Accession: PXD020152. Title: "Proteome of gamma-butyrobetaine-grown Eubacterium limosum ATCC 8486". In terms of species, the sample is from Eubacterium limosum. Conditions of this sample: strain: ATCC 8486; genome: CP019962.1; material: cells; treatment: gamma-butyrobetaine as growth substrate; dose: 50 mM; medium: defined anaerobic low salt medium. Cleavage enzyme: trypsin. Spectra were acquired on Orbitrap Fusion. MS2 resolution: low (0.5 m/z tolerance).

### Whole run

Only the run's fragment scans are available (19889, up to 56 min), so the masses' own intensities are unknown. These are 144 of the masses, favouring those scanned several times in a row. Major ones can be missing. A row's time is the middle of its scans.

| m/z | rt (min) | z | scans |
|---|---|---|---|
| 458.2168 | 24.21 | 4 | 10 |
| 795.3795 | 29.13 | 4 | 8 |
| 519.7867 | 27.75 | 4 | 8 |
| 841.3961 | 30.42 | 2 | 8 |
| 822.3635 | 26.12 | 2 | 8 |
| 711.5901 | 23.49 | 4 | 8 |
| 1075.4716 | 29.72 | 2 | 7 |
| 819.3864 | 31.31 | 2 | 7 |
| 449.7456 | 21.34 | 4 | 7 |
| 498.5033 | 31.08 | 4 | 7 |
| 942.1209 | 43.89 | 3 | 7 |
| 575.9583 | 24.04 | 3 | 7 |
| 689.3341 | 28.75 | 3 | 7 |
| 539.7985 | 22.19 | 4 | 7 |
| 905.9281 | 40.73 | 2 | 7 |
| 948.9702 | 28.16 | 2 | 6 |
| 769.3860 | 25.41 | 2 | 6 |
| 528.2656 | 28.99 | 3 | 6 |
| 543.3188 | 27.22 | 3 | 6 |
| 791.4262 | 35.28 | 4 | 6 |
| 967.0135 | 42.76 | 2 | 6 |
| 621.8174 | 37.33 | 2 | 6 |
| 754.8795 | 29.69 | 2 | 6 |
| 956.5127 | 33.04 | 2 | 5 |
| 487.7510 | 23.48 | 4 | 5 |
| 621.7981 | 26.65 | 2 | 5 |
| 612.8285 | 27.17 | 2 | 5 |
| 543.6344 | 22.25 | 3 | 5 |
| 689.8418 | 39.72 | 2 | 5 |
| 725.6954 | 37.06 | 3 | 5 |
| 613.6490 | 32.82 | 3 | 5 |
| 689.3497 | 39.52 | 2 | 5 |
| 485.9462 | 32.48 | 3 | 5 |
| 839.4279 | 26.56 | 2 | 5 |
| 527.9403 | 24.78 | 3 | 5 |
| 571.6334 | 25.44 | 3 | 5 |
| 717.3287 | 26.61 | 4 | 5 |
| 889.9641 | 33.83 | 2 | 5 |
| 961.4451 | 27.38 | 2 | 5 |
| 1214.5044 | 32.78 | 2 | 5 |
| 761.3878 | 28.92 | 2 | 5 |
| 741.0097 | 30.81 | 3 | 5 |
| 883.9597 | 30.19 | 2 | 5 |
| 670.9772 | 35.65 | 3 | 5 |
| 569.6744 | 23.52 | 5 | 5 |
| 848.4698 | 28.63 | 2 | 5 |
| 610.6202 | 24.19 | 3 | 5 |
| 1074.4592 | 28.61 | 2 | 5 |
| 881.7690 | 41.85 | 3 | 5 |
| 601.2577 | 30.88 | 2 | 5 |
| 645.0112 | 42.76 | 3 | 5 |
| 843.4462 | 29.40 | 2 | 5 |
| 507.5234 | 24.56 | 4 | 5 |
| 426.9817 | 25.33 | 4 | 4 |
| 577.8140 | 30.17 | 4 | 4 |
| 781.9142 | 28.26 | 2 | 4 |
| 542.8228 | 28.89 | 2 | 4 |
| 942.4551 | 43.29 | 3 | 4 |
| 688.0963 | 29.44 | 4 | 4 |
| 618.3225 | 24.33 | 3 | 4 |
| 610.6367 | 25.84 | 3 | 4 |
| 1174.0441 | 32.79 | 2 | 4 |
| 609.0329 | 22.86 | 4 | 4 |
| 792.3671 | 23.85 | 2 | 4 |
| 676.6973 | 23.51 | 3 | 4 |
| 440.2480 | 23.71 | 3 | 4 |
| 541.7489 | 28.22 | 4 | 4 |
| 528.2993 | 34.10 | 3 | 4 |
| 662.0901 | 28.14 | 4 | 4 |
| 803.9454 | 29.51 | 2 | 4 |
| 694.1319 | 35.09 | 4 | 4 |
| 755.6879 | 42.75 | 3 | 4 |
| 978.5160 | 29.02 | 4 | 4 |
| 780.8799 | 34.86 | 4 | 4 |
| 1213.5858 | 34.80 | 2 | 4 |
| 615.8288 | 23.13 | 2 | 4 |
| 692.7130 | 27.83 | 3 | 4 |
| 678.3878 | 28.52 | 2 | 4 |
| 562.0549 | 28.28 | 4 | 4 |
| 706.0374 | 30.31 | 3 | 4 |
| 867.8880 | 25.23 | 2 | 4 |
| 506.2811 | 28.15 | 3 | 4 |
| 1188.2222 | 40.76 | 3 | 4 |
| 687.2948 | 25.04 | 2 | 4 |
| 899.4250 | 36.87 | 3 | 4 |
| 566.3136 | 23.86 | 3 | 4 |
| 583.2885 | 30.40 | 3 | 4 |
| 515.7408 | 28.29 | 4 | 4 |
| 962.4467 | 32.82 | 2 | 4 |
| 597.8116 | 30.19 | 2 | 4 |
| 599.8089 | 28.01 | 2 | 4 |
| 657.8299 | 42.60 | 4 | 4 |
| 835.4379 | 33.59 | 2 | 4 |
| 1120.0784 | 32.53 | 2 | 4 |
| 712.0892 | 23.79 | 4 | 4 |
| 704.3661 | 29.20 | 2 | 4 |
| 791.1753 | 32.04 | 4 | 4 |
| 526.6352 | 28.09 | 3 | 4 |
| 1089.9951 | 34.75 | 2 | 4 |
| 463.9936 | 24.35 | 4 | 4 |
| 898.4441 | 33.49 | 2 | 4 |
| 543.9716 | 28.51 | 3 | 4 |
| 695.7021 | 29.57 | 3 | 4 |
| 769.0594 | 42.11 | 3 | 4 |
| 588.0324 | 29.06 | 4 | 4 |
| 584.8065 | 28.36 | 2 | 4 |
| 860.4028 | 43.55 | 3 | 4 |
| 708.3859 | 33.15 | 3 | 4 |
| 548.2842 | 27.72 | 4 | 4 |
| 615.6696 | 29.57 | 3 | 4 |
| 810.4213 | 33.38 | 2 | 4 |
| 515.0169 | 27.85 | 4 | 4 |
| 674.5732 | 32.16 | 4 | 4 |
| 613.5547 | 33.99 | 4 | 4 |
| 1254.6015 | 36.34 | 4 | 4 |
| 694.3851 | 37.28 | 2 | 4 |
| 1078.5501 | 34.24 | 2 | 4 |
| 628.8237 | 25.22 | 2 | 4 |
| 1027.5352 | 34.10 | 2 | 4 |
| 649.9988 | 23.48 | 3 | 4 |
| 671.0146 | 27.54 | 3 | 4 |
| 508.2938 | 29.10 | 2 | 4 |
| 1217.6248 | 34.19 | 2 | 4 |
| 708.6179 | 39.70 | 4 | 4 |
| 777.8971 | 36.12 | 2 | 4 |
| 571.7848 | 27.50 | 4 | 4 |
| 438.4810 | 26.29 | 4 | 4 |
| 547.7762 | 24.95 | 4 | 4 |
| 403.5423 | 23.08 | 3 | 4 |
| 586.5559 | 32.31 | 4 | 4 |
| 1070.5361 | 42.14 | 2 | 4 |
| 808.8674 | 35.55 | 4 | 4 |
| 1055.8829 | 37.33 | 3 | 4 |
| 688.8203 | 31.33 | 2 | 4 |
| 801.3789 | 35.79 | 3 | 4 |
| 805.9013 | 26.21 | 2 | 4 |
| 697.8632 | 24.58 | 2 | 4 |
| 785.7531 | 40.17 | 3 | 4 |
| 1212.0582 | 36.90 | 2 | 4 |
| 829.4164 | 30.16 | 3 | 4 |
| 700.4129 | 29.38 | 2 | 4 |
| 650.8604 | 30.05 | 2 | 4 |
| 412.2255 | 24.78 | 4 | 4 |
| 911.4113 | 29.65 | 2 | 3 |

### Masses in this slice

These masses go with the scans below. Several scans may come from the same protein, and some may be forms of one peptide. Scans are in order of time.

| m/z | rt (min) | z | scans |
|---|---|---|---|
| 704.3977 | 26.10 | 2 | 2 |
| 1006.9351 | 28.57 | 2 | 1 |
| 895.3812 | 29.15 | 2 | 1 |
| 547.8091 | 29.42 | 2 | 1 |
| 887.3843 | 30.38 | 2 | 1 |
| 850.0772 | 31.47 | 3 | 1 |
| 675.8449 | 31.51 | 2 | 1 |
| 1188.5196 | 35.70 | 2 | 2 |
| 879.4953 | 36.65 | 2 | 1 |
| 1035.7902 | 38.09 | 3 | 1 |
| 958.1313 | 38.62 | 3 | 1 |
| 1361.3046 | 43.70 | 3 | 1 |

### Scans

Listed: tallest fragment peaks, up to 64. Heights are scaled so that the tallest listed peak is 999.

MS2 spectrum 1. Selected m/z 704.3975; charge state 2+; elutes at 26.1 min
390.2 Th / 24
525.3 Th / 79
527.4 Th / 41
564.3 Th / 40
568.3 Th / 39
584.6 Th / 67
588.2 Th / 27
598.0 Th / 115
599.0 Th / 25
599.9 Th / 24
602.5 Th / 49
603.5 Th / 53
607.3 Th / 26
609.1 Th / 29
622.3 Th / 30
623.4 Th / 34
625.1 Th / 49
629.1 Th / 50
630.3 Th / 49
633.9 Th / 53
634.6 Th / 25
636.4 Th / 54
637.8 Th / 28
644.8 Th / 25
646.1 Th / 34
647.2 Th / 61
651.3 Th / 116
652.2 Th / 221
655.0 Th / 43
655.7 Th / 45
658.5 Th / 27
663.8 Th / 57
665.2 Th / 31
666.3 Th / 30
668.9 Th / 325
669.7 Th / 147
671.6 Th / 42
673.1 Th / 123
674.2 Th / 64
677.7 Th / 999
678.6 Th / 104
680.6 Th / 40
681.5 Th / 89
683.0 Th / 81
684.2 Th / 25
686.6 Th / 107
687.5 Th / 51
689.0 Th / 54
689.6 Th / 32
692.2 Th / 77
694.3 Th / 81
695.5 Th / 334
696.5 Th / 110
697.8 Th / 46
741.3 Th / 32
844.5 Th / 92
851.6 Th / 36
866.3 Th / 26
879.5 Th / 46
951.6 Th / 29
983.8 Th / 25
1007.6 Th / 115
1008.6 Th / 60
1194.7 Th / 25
ID: ASNKYELVLATAK
ID confidence: very strong
Other possibilities: none
Fragment annotation:
y(4)	390.2
b(5)	564.3
y(6)	602.5
y(12)²⁺	668.9
p-H2O²⁺	695.5
y(8)	844.5
y(9)	1007.6
y(9) iso1	1008.6

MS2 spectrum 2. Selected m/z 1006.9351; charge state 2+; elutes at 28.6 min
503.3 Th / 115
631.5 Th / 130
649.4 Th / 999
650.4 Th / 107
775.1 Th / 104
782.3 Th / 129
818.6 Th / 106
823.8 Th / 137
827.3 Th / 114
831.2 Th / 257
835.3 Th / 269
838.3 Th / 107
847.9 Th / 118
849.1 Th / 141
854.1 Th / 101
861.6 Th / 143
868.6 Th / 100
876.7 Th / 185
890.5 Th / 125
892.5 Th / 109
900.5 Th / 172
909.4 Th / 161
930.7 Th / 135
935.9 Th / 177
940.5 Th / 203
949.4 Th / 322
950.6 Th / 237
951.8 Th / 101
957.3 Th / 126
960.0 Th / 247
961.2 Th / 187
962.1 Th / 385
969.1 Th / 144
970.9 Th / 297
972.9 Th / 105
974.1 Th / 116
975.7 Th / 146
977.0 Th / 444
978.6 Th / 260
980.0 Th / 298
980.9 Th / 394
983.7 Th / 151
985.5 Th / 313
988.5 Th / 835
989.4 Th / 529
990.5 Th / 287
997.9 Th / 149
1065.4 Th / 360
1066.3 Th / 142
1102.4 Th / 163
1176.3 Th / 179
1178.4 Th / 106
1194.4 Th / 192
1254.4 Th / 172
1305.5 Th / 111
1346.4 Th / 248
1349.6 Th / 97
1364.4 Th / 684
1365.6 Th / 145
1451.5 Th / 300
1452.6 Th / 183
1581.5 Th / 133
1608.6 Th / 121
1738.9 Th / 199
ID: YVGIEEQEDDGEPFEEK
ID confidence: strong
Other possibilities: none
Fragment annotation:
y(5)	649.4
y(5) iso1	650.4
y(7)	835.3
p-H2O²⁺	997.9
y(9)	1065.4
y(9) iso1	1066.3
b(10)	1178.4
y(10)	1194.4
y(11)-NH3	1305.5
b(12)-H2O	1346.4
b(12)	1364.4
y(12)	1451.5
y(12) iso1	1452.6
b(14)	1608.6

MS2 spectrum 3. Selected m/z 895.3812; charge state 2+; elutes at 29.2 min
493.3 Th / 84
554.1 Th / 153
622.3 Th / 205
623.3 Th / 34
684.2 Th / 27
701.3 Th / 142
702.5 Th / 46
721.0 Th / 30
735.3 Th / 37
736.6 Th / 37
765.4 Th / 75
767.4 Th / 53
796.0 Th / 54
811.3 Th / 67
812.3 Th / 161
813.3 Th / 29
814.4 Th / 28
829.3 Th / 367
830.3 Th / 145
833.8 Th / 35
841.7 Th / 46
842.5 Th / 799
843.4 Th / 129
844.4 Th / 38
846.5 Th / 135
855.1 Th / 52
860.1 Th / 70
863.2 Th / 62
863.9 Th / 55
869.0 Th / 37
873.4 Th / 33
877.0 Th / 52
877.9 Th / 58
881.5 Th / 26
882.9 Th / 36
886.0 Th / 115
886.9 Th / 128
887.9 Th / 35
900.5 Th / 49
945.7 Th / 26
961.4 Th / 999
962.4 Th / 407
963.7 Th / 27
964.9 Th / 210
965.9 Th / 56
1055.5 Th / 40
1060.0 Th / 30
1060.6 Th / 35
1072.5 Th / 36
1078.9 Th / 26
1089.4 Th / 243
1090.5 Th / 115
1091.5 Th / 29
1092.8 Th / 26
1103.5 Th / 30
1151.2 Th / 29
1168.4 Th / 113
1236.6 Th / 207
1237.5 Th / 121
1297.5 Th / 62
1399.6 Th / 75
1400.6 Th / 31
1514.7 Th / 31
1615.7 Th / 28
ID: M[+15.9949]ENYFQPEIEC[+57.0215]ASR
ID confidence: very strong
Other possibilities: none
Fragment annotation:
y(4)	493.3
b(4)	554.1
y(5)	622.3
y(5) iso1	623.3
b(5)-NH3	684.2
b(5)	701.3
b(5) iso1	702.5
y(6)	735.3
b(6)-H2O	811.3
b(6)-NH3	812.3
b(6)-NH3 iso1	813.3
b(6)	829.3
b(6) iso1	830.3
y(8)	961.4
y(8) iso1	962.4
b(8)	1055.5
y(9)-NH3	1072.5
y(9)	1089.4
y(9) iso1	1090.5
b(9)	1168.4
y(10)	1236.6
y(10) iso1	1237.5
b(10)	1297.5
y(11)	1399.6
y(11) iso1	1400.6
b(13)	1615.7

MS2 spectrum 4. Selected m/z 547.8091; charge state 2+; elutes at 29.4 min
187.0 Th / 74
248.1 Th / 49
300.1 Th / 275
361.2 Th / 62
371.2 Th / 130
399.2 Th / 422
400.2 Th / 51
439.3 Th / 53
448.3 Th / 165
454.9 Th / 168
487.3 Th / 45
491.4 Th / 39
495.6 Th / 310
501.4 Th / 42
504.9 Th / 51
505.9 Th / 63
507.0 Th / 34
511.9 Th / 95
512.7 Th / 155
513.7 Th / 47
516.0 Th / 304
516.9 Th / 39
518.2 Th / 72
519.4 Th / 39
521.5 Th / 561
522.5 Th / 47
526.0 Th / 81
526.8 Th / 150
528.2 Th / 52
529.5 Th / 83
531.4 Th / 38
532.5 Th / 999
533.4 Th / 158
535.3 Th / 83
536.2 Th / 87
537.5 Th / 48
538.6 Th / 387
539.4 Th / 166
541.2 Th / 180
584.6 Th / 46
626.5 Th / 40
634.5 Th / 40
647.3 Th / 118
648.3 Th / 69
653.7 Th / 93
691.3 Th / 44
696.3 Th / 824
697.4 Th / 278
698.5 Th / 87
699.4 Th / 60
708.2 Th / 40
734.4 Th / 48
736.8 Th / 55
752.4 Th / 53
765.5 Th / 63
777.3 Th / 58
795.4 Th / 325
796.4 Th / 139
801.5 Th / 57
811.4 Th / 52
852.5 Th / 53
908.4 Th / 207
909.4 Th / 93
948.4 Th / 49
ID: GELVFTSITK
ID confidence: very strong
Other possibilities: none
Fragment annotation:
b(2)	187.0
y(2)	248.1
b(3)	300.1
y(3)	361.2
a(4)	371.2
b(4)	399.2
b(4) iso1	400.2
y(4)	448.3
y(8)²⁺	454.9
a(5)	518.2
b(5)-H2O	528.2
p-H2O²⁺	538.6
b(6)	647.3
y(6)	696.3
y(6) iso1	697.4
b(7)	734.4
y(7)-H2O	777.3
y(7)	795.4
y(7) iso1	796.4
y(8)	908.4
y(8) iso1	909.4
b(9)	948.4

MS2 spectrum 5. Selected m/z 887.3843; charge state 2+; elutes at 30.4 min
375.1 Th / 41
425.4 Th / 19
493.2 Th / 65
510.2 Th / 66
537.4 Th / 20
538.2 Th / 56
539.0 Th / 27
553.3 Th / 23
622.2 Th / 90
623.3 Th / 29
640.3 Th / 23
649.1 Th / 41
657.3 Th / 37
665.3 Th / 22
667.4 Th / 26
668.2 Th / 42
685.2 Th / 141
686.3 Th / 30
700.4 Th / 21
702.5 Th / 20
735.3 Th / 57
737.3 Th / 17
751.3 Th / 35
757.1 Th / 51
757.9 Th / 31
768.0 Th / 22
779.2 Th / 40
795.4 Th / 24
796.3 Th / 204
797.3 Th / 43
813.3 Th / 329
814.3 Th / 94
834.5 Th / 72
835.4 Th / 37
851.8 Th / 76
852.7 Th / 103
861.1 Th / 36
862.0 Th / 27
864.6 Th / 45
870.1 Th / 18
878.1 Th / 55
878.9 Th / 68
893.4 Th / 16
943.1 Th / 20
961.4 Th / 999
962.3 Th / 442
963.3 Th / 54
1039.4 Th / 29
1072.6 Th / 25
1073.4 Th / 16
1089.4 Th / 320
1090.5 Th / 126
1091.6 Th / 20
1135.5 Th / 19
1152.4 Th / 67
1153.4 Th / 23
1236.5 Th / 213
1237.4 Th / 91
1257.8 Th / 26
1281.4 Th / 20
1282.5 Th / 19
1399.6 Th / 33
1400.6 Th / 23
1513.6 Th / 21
Compared with scan 3, this peptide measures about 15.99 Da lighter. Recurring here: scan 3's y(4), y(5), y(6), y(8), y(9), y(10) and y(11). Shifted by that mass: that scan's b(4) to 538.2, b(5) to 685.2, b(6) to 813.3, b(8) to 1039.4, b(9) to 1152.4.
ID: MENYFQPEIEC[+57.0215]ASR
ID confidence: very strong
Other possibilities: none
Fragment annotation:
b(3)	375.1
y(4)	493.2
a(4)	510.2
b(4)	538.2
b(4) iso1	539.0
y(5)	622.2
y(5) iso1	623.3
a(5)	657.3
b(5)-NH3	668.2
b(5)	685.2
b(5) iso1	686.3
y(11)²⁺	700.4
y(6)	735.3
b(6)-H2O	795.4
b(6)-NH3	796.3
b(6)-NH3 iso1	797.3
b(6)	813.3
b(6) iso1	814.3
b(7)-NH3	893.4
y(8)	961.4
y(8) iso1	962.3
b(8)	1039.4
y(9)	1089.4
y(9) iso1	1090.5
b(9)-NH3	1135.5
b(9)	1152.4
b(9) iso1	1153.4
y(10)	1236.5
y(10) iso1	1237.4
b(10)	1281.4
b(10) iso1	1282.5
y(11)	1399.6
y(11) iso1	1400.6
y(12)	1513.6

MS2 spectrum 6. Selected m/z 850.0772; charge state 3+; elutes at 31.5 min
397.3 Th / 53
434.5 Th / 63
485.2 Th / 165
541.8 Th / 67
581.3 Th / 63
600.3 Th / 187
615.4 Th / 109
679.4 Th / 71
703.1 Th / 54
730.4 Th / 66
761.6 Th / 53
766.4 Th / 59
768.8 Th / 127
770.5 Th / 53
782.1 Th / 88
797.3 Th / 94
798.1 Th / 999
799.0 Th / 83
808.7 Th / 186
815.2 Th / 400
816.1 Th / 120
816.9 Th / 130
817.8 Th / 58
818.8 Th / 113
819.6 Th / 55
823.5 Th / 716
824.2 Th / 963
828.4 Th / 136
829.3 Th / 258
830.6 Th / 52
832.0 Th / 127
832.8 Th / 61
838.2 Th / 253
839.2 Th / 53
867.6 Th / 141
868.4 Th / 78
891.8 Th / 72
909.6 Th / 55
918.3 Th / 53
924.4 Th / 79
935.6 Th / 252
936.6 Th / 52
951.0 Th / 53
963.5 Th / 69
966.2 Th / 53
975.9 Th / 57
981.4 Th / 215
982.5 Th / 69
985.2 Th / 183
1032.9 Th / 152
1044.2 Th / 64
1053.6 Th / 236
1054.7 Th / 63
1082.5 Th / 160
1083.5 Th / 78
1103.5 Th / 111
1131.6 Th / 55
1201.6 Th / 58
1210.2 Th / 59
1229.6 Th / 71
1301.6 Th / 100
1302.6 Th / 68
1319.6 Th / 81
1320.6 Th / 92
ID: EDVVHVSYGYGLFTGGPGLN[+0.9840]GGSHK
ID confidence: very strong
Other possibilities: none
Fragment annotation:
y(5)	485.2
y(12)²⁺	541.8
y(6)	600.3
y(13)²⁺	615.4
b(6)	679.4
b(7)	766.4
y(23)³⁺	768.8
y(8)	770.5
y(16)²⁺	782.1
y(18)²⁺	891.8
y(10)	924.4
y(19)²⁺	935.6
y(11)-H2O	963.5
y(11)	981.4
y(11) iso1	982.5
y(20)²⁺	985.2
b(20)²⁺	1032.9
y(21)²⁺	1053.6
y(12)	1082.5
y(12) iso1	1083.5
y(22)²⁺	1103.5
b(10)-H2O	1131.6
y(24)²⁺	1210.2
y(13)	1229.6
b(12)	1319.6

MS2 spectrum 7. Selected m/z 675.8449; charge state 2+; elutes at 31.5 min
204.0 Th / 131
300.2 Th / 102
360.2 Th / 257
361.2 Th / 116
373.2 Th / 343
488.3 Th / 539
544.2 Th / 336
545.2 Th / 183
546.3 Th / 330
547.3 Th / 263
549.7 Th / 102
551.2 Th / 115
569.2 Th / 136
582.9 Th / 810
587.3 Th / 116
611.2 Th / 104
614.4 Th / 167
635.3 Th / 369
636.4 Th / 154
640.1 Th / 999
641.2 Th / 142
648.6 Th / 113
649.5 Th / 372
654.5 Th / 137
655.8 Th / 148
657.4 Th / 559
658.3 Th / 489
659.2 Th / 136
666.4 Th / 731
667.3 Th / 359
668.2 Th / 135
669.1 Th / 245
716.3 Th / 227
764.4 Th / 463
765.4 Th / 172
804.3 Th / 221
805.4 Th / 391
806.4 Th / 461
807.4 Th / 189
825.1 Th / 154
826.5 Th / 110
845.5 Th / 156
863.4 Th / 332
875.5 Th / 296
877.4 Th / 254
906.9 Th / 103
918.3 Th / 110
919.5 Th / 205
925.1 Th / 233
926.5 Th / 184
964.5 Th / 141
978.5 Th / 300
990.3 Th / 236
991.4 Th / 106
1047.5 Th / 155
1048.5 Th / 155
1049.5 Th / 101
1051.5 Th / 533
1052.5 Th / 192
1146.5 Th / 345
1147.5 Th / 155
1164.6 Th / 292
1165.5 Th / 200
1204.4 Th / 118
ID: SVISSLEFDPEK
ID confidence: very strong
Other possibilities: none
Fragment annotation:
b(3)	300.2
y(3)	373.2
y(4)	488.3
y(10)²⁺	582.9
b(6)	587.3
y(5)	635.3
y(5) iso1	636.4
b(7)	716.3
y(6)	764.4
y(6) iso1	765.4
b(8)-H2O	845.5
b(8)	863.4
y(7)	877.4
y(8)	964.5
b(9)	978.5
y(9)	1051.5
y(9) iso1	1052.5
y(10)	1164.6
y(10) iso1	1165.5

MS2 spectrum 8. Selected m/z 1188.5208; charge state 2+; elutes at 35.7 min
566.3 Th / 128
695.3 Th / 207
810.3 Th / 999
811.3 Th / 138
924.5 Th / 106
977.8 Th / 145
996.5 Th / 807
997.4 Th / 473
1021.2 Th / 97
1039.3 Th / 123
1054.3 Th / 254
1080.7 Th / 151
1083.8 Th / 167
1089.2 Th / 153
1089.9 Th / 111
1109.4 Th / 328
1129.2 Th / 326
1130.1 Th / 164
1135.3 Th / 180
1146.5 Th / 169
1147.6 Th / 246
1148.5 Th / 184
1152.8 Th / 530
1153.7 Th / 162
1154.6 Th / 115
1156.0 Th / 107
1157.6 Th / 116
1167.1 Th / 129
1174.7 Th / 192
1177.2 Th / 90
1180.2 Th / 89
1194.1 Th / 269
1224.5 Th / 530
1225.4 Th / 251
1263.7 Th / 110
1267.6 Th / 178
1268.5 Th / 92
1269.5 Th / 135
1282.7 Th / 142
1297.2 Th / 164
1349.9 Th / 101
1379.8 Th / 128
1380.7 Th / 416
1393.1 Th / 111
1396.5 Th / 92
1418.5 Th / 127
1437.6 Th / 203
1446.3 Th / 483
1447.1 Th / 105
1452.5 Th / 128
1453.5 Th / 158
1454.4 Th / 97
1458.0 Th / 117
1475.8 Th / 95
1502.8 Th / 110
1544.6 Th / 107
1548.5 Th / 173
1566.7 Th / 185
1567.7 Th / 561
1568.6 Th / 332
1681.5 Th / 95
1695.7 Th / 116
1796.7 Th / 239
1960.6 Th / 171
ID: VVAFYTQDDIDLWDEC[+57.0215]C[+57.0215]AR
ID confidence: very strong
Other possibilities: none
Fragment annotation:
y(4)	566.3
y(5)	695.3
y(6)	810.3
y(6) iso1	811.3
b(8)	924.5
y(7)	996.5
y(7) iso1	997.4
b(9)	1039.3
y(8)	1109.4
y(9)	1224.5
y(9) iso1	1225.4
b(11)	1267.6
b(11) iso1	1268.5
b(12)	1380.7
y(11)	1452.5
b(13)	1566.7
y(12)	1567.7
y(12) iso1	1568.6
y(13)	1695.7
y(14)	1796.7

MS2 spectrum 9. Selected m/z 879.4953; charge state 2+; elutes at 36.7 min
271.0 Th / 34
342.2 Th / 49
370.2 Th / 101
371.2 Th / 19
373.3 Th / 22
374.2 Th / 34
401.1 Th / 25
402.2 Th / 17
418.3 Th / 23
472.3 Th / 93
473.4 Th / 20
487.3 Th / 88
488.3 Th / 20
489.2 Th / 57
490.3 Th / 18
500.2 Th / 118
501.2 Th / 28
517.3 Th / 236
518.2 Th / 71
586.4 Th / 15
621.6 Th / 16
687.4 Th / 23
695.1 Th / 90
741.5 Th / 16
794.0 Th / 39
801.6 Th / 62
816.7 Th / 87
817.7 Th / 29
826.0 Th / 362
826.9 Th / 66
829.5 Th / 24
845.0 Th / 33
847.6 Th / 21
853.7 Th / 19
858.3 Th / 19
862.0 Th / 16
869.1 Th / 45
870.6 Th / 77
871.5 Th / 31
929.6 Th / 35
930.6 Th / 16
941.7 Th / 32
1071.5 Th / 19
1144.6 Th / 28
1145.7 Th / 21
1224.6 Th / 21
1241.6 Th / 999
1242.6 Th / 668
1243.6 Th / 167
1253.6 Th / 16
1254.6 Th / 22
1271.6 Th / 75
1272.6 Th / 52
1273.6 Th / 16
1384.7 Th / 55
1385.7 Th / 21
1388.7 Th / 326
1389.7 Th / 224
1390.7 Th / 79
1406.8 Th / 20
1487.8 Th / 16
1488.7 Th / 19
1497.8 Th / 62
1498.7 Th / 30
ID: GVNVFPSQIETVLLNK
ID confidence: very strong
Other possibilities: none
Fragment annotation:
b(3)	271.0
a(4)	342.2
b(4)	370.2
b(4) iso1	371.2
y(3)	374.2
y(4)	487.3
y(4) iso1	488.3
a(5)	489.2
b(5)-NH3	500.2
b(5)-NH3 iso1	501.2
b(5)	517.3
b(5) iso1	518.2
y(6)	687.4
y(12)²⁺	695.1
y(14)²⁺	801.6
b(8)	829.5
p-H2O²⁺	870.6
y(8)	929.6
y(8) iso1	930.6
b(10)	1071.5
y(10)	1144.6
y(10) iso1	1145.7
y(11)-NH3	1224.6
y(11)	1241.6
y(11) iso1	1242.6
b(12)-H2O	1253.6
b(12)-NH3	1254.6
b(12)	1271.6
b(12) iso1	1272.6
b(13)	1384.7
b(13) iso1	1385.7
y(12)	1388.7
y(12) iso1	1389.7
b(14)	1497.8
b(14) iso1	1498.7

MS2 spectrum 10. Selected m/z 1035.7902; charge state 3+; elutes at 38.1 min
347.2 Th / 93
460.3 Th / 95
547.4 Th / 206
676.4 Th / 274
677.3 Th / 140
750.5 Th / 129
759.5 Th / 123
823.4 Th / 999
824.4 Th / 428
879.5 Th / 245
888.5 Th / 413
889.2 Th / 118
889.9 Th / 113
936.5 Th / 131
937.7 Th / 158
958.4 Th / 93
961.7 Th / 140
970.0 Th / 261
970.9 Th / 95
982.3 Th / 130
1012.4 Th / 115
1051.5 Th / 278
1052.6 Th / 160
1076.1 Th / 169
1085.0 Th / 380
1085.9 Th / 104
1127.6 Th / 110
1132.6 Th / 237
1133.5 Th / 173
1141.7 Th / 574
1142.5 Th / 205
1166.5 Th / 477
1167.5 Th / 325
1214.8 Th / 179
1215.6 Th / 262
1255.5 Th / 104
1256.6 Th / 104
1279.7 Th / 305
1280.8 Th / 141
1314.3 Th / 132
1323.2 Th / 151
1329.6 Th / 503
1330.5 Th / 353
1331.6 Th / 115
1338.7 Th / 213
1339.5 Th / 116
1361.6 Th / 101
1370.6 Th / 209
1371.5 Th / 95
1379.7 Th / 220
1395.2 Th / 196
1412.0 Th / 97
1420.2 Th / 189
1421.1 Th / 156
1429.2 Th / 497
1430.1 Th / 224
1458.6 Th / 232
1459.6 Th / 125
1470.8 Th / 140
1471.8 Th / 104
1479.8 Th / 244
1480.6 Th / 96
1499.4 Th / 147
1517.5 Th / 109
ID: no confident match

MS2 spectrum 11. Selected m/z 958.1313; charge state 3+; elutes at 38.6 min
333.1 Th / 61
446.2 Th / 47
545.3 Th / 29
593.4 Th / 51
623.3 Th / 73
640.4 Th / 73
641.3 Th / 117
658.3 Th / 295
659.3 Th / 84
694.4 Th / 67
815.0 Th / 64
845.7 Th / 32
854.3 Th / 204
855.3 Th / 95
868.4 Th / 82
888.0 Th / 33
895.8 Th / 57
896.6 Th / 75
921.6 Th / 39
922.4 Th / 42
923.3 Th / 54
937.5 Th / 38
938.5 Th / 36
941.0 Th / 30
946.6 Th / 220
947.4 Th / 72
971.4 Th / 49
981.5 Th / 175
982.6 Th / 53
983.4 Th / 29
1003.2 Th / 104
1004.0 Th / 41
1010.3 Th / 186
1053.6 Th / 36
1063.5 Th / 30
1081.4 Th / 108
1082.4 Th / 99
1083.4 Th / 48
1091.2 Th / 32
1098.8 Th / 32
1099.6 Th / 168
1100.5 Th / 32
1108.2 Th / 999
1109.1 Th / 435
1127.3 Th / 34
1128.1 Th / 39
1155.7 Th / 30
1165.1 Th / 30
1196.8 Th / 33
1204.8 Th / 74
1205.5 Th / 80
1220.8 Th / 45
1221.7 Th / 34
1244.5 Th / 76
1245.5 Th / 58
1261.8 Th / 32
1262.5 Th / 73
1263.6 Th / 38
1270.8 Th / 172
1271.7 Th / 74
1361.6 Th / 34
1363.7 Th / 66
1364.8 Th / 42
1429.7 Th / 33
ID: ATEENIPIITTEMNAYQVC[+57.0215]TFLGEK
ID confidence: very strong
Other possibilities: none
Fragment annotation:
y(3)	333.1
y(4)	446.2
b(5)	545.3
y(5)	593.4
b(6)-NH3	641.3
b(6)	658.3
b(6) iso1	659.3
y(6)	694.4
b(15)²⁺	815.0
y(7)	854.3
y(7) iso1	855.3
b(8)	868.4
y(16)²⁺	946.6
b(9)	981.5
b(9) iso1	982.6
y(17)²⁺	1003.2
b(18)²⁺	1010.3
y(9)-H2O	1063.5
y(9)	1081.4
y(19)²⁺	1108.2
y(10)	1244.5
y(10) iso1	1245.5
b(22)²⁺	1270.8
b(24)²⁺	1363.7
y(12)	1429.7

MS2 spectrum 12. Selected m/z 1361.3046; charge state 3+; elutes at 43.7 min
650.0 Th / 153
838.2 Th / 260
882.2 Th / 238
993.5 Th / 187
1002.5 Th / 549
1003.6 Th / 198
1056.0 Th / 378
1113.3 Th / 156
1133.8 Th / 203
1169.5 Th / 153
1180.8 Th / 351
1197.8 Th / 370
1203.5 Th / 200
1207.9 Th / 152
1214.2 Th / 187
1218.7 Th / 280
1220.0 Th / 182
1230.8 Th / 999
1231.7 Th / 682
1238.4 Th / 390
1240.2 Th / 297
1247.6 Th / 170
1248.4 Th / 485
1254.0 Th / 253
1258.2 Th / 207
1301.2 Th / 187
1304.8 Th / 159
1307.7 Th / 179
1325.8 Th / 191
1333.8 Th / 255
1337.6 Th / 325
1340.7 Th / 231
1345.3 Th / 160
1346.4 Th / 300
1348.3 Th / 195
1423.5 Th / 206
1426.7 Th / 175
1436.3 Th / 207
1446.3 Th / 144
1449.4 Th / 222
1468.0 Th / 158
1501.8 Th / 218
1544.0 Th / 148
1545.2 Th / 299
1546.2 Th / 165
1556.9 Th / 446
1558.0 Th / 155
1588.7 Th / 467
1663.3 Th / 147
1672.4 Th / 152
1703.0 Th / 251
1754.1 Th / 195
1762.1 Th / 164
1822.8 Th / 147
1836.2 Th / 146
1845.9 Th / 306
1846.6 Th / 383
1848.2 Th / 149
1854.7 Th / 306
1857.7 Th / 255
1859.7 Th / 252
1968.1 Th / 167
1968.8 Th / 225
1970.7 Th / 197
ID: DEALENFSSSLDDYTGLLSDFSSENNPMPASFIIQVK at M+1
ID confidence: moderate
Other possibilities: DEALENFSSSLDDYTGLLSDFSSENN[+0.9840]PMPASFIIQVK - very weak; DEALENFSSSLDDYTGLLSDFSSEN[+0.9840]NPMPASFIIQVK - very weak
A deamidated peptide is hard to tell from a heavier isotope of the unmodified one.
Fragment annotation, taking the likeliest candidate:
b(9)	993.5
y(9)	1002.5
y(9) iso1	1003.6
y(19)²⁺	1056.0
y(10)	1133.8
y(21)²⁺	1169.5
y(22)²⁺	1197.8
y(11)	1230.8
y(11) iso1	1231.7
b(23)-H2O²⁺	1238.4
b(23)²⁺	1247.6
y(23)²⁺	1248.4
b(13)	1423.5
y(28)²⁺	1545.2
b(29)²⁺ or y(29)²⁺	1588.7
b(34)²⁺	1854.7
b(17)	1857.7
b(36)²⁺	1968.1
b(18)	1970.7

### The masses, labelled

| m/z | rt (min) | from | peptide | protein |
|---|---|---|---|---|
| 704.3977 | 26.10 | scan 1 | ASNKYELVLATAK | rpoZ |
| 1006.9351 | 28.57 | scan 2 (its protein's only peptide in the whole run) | YVGIEEQEDDGEPFEEK | site-specific DNA-methyltransferase (adenine-specific) (A0AAC9QVF6) (rests on one peptide) |
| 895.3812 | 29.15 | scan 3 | M[+15.9949]ENYFQPEIEC[+57.0215]ASR | Phenylacetate-coenzyme A ligase (A0AAC9W3Q2) |
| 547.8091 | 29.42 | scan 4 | GELVFTSITK | Phenylacetate-coenzyme A ligase (A0AAC9W3Q2) |
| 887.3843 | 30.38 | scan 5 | MENYFQPEIEC[+57.0215]ASR | Phenylacetate-coenzyme A ligase (A0AAC9W3Q2) |
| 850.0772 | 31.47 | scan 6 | EDVVHVSYGYGLFTGGPGLN[+0.9840]GGSHK | Phenylacetate-coenzyme A ligase (A0AAC9W3Q2) |
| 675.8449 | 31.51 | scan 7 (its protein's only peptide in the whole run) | SVISSLEFDPEK | Ribosomal RNA small subunit methyltransferase E (A0ABT5UTD0) (rests on one peptide) |
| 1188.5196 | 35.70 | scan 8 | VVAFYTQDDIDLWDEC[+57.0215]C[+57.0215]AR | Phenylacetate-coenzyme A ligase (A0AAC9W3Q2) |
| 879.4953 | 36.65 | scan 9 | GVNVFPSQIETVLLNK | Phenylacetate-coenzyme A ligase (A0AAC9W3Q2) |
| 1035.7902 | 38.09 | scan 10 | no label | - |
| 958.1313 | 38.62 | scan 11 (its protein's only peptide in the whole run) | ATEENIPIITTEMNAYQVC[+57.0215]TFLGEK | AraC family transcriptional regulator (A0AAC9W3L9) (rests on one peptide) |
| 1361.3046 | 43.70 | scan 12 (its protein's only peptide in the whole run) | DEALENFSSSLDDYTGLLSDFSSENNPMPASFIIQVK at M+1 (uncertain) | Cell division protein FtsX (A0A6N3D6V9) (rests on one peptide) |

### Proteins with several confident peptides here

- Scans 3, 4, 5, 6, 8 and 9: 5 peptides of Phenylacetate-coenzyme A ligase (B2M23_11515, A0AAC9W3Q2). These scans cover residues 1-14, 100-118, 128-152, 281-290 and 335-350 of its 433 residues.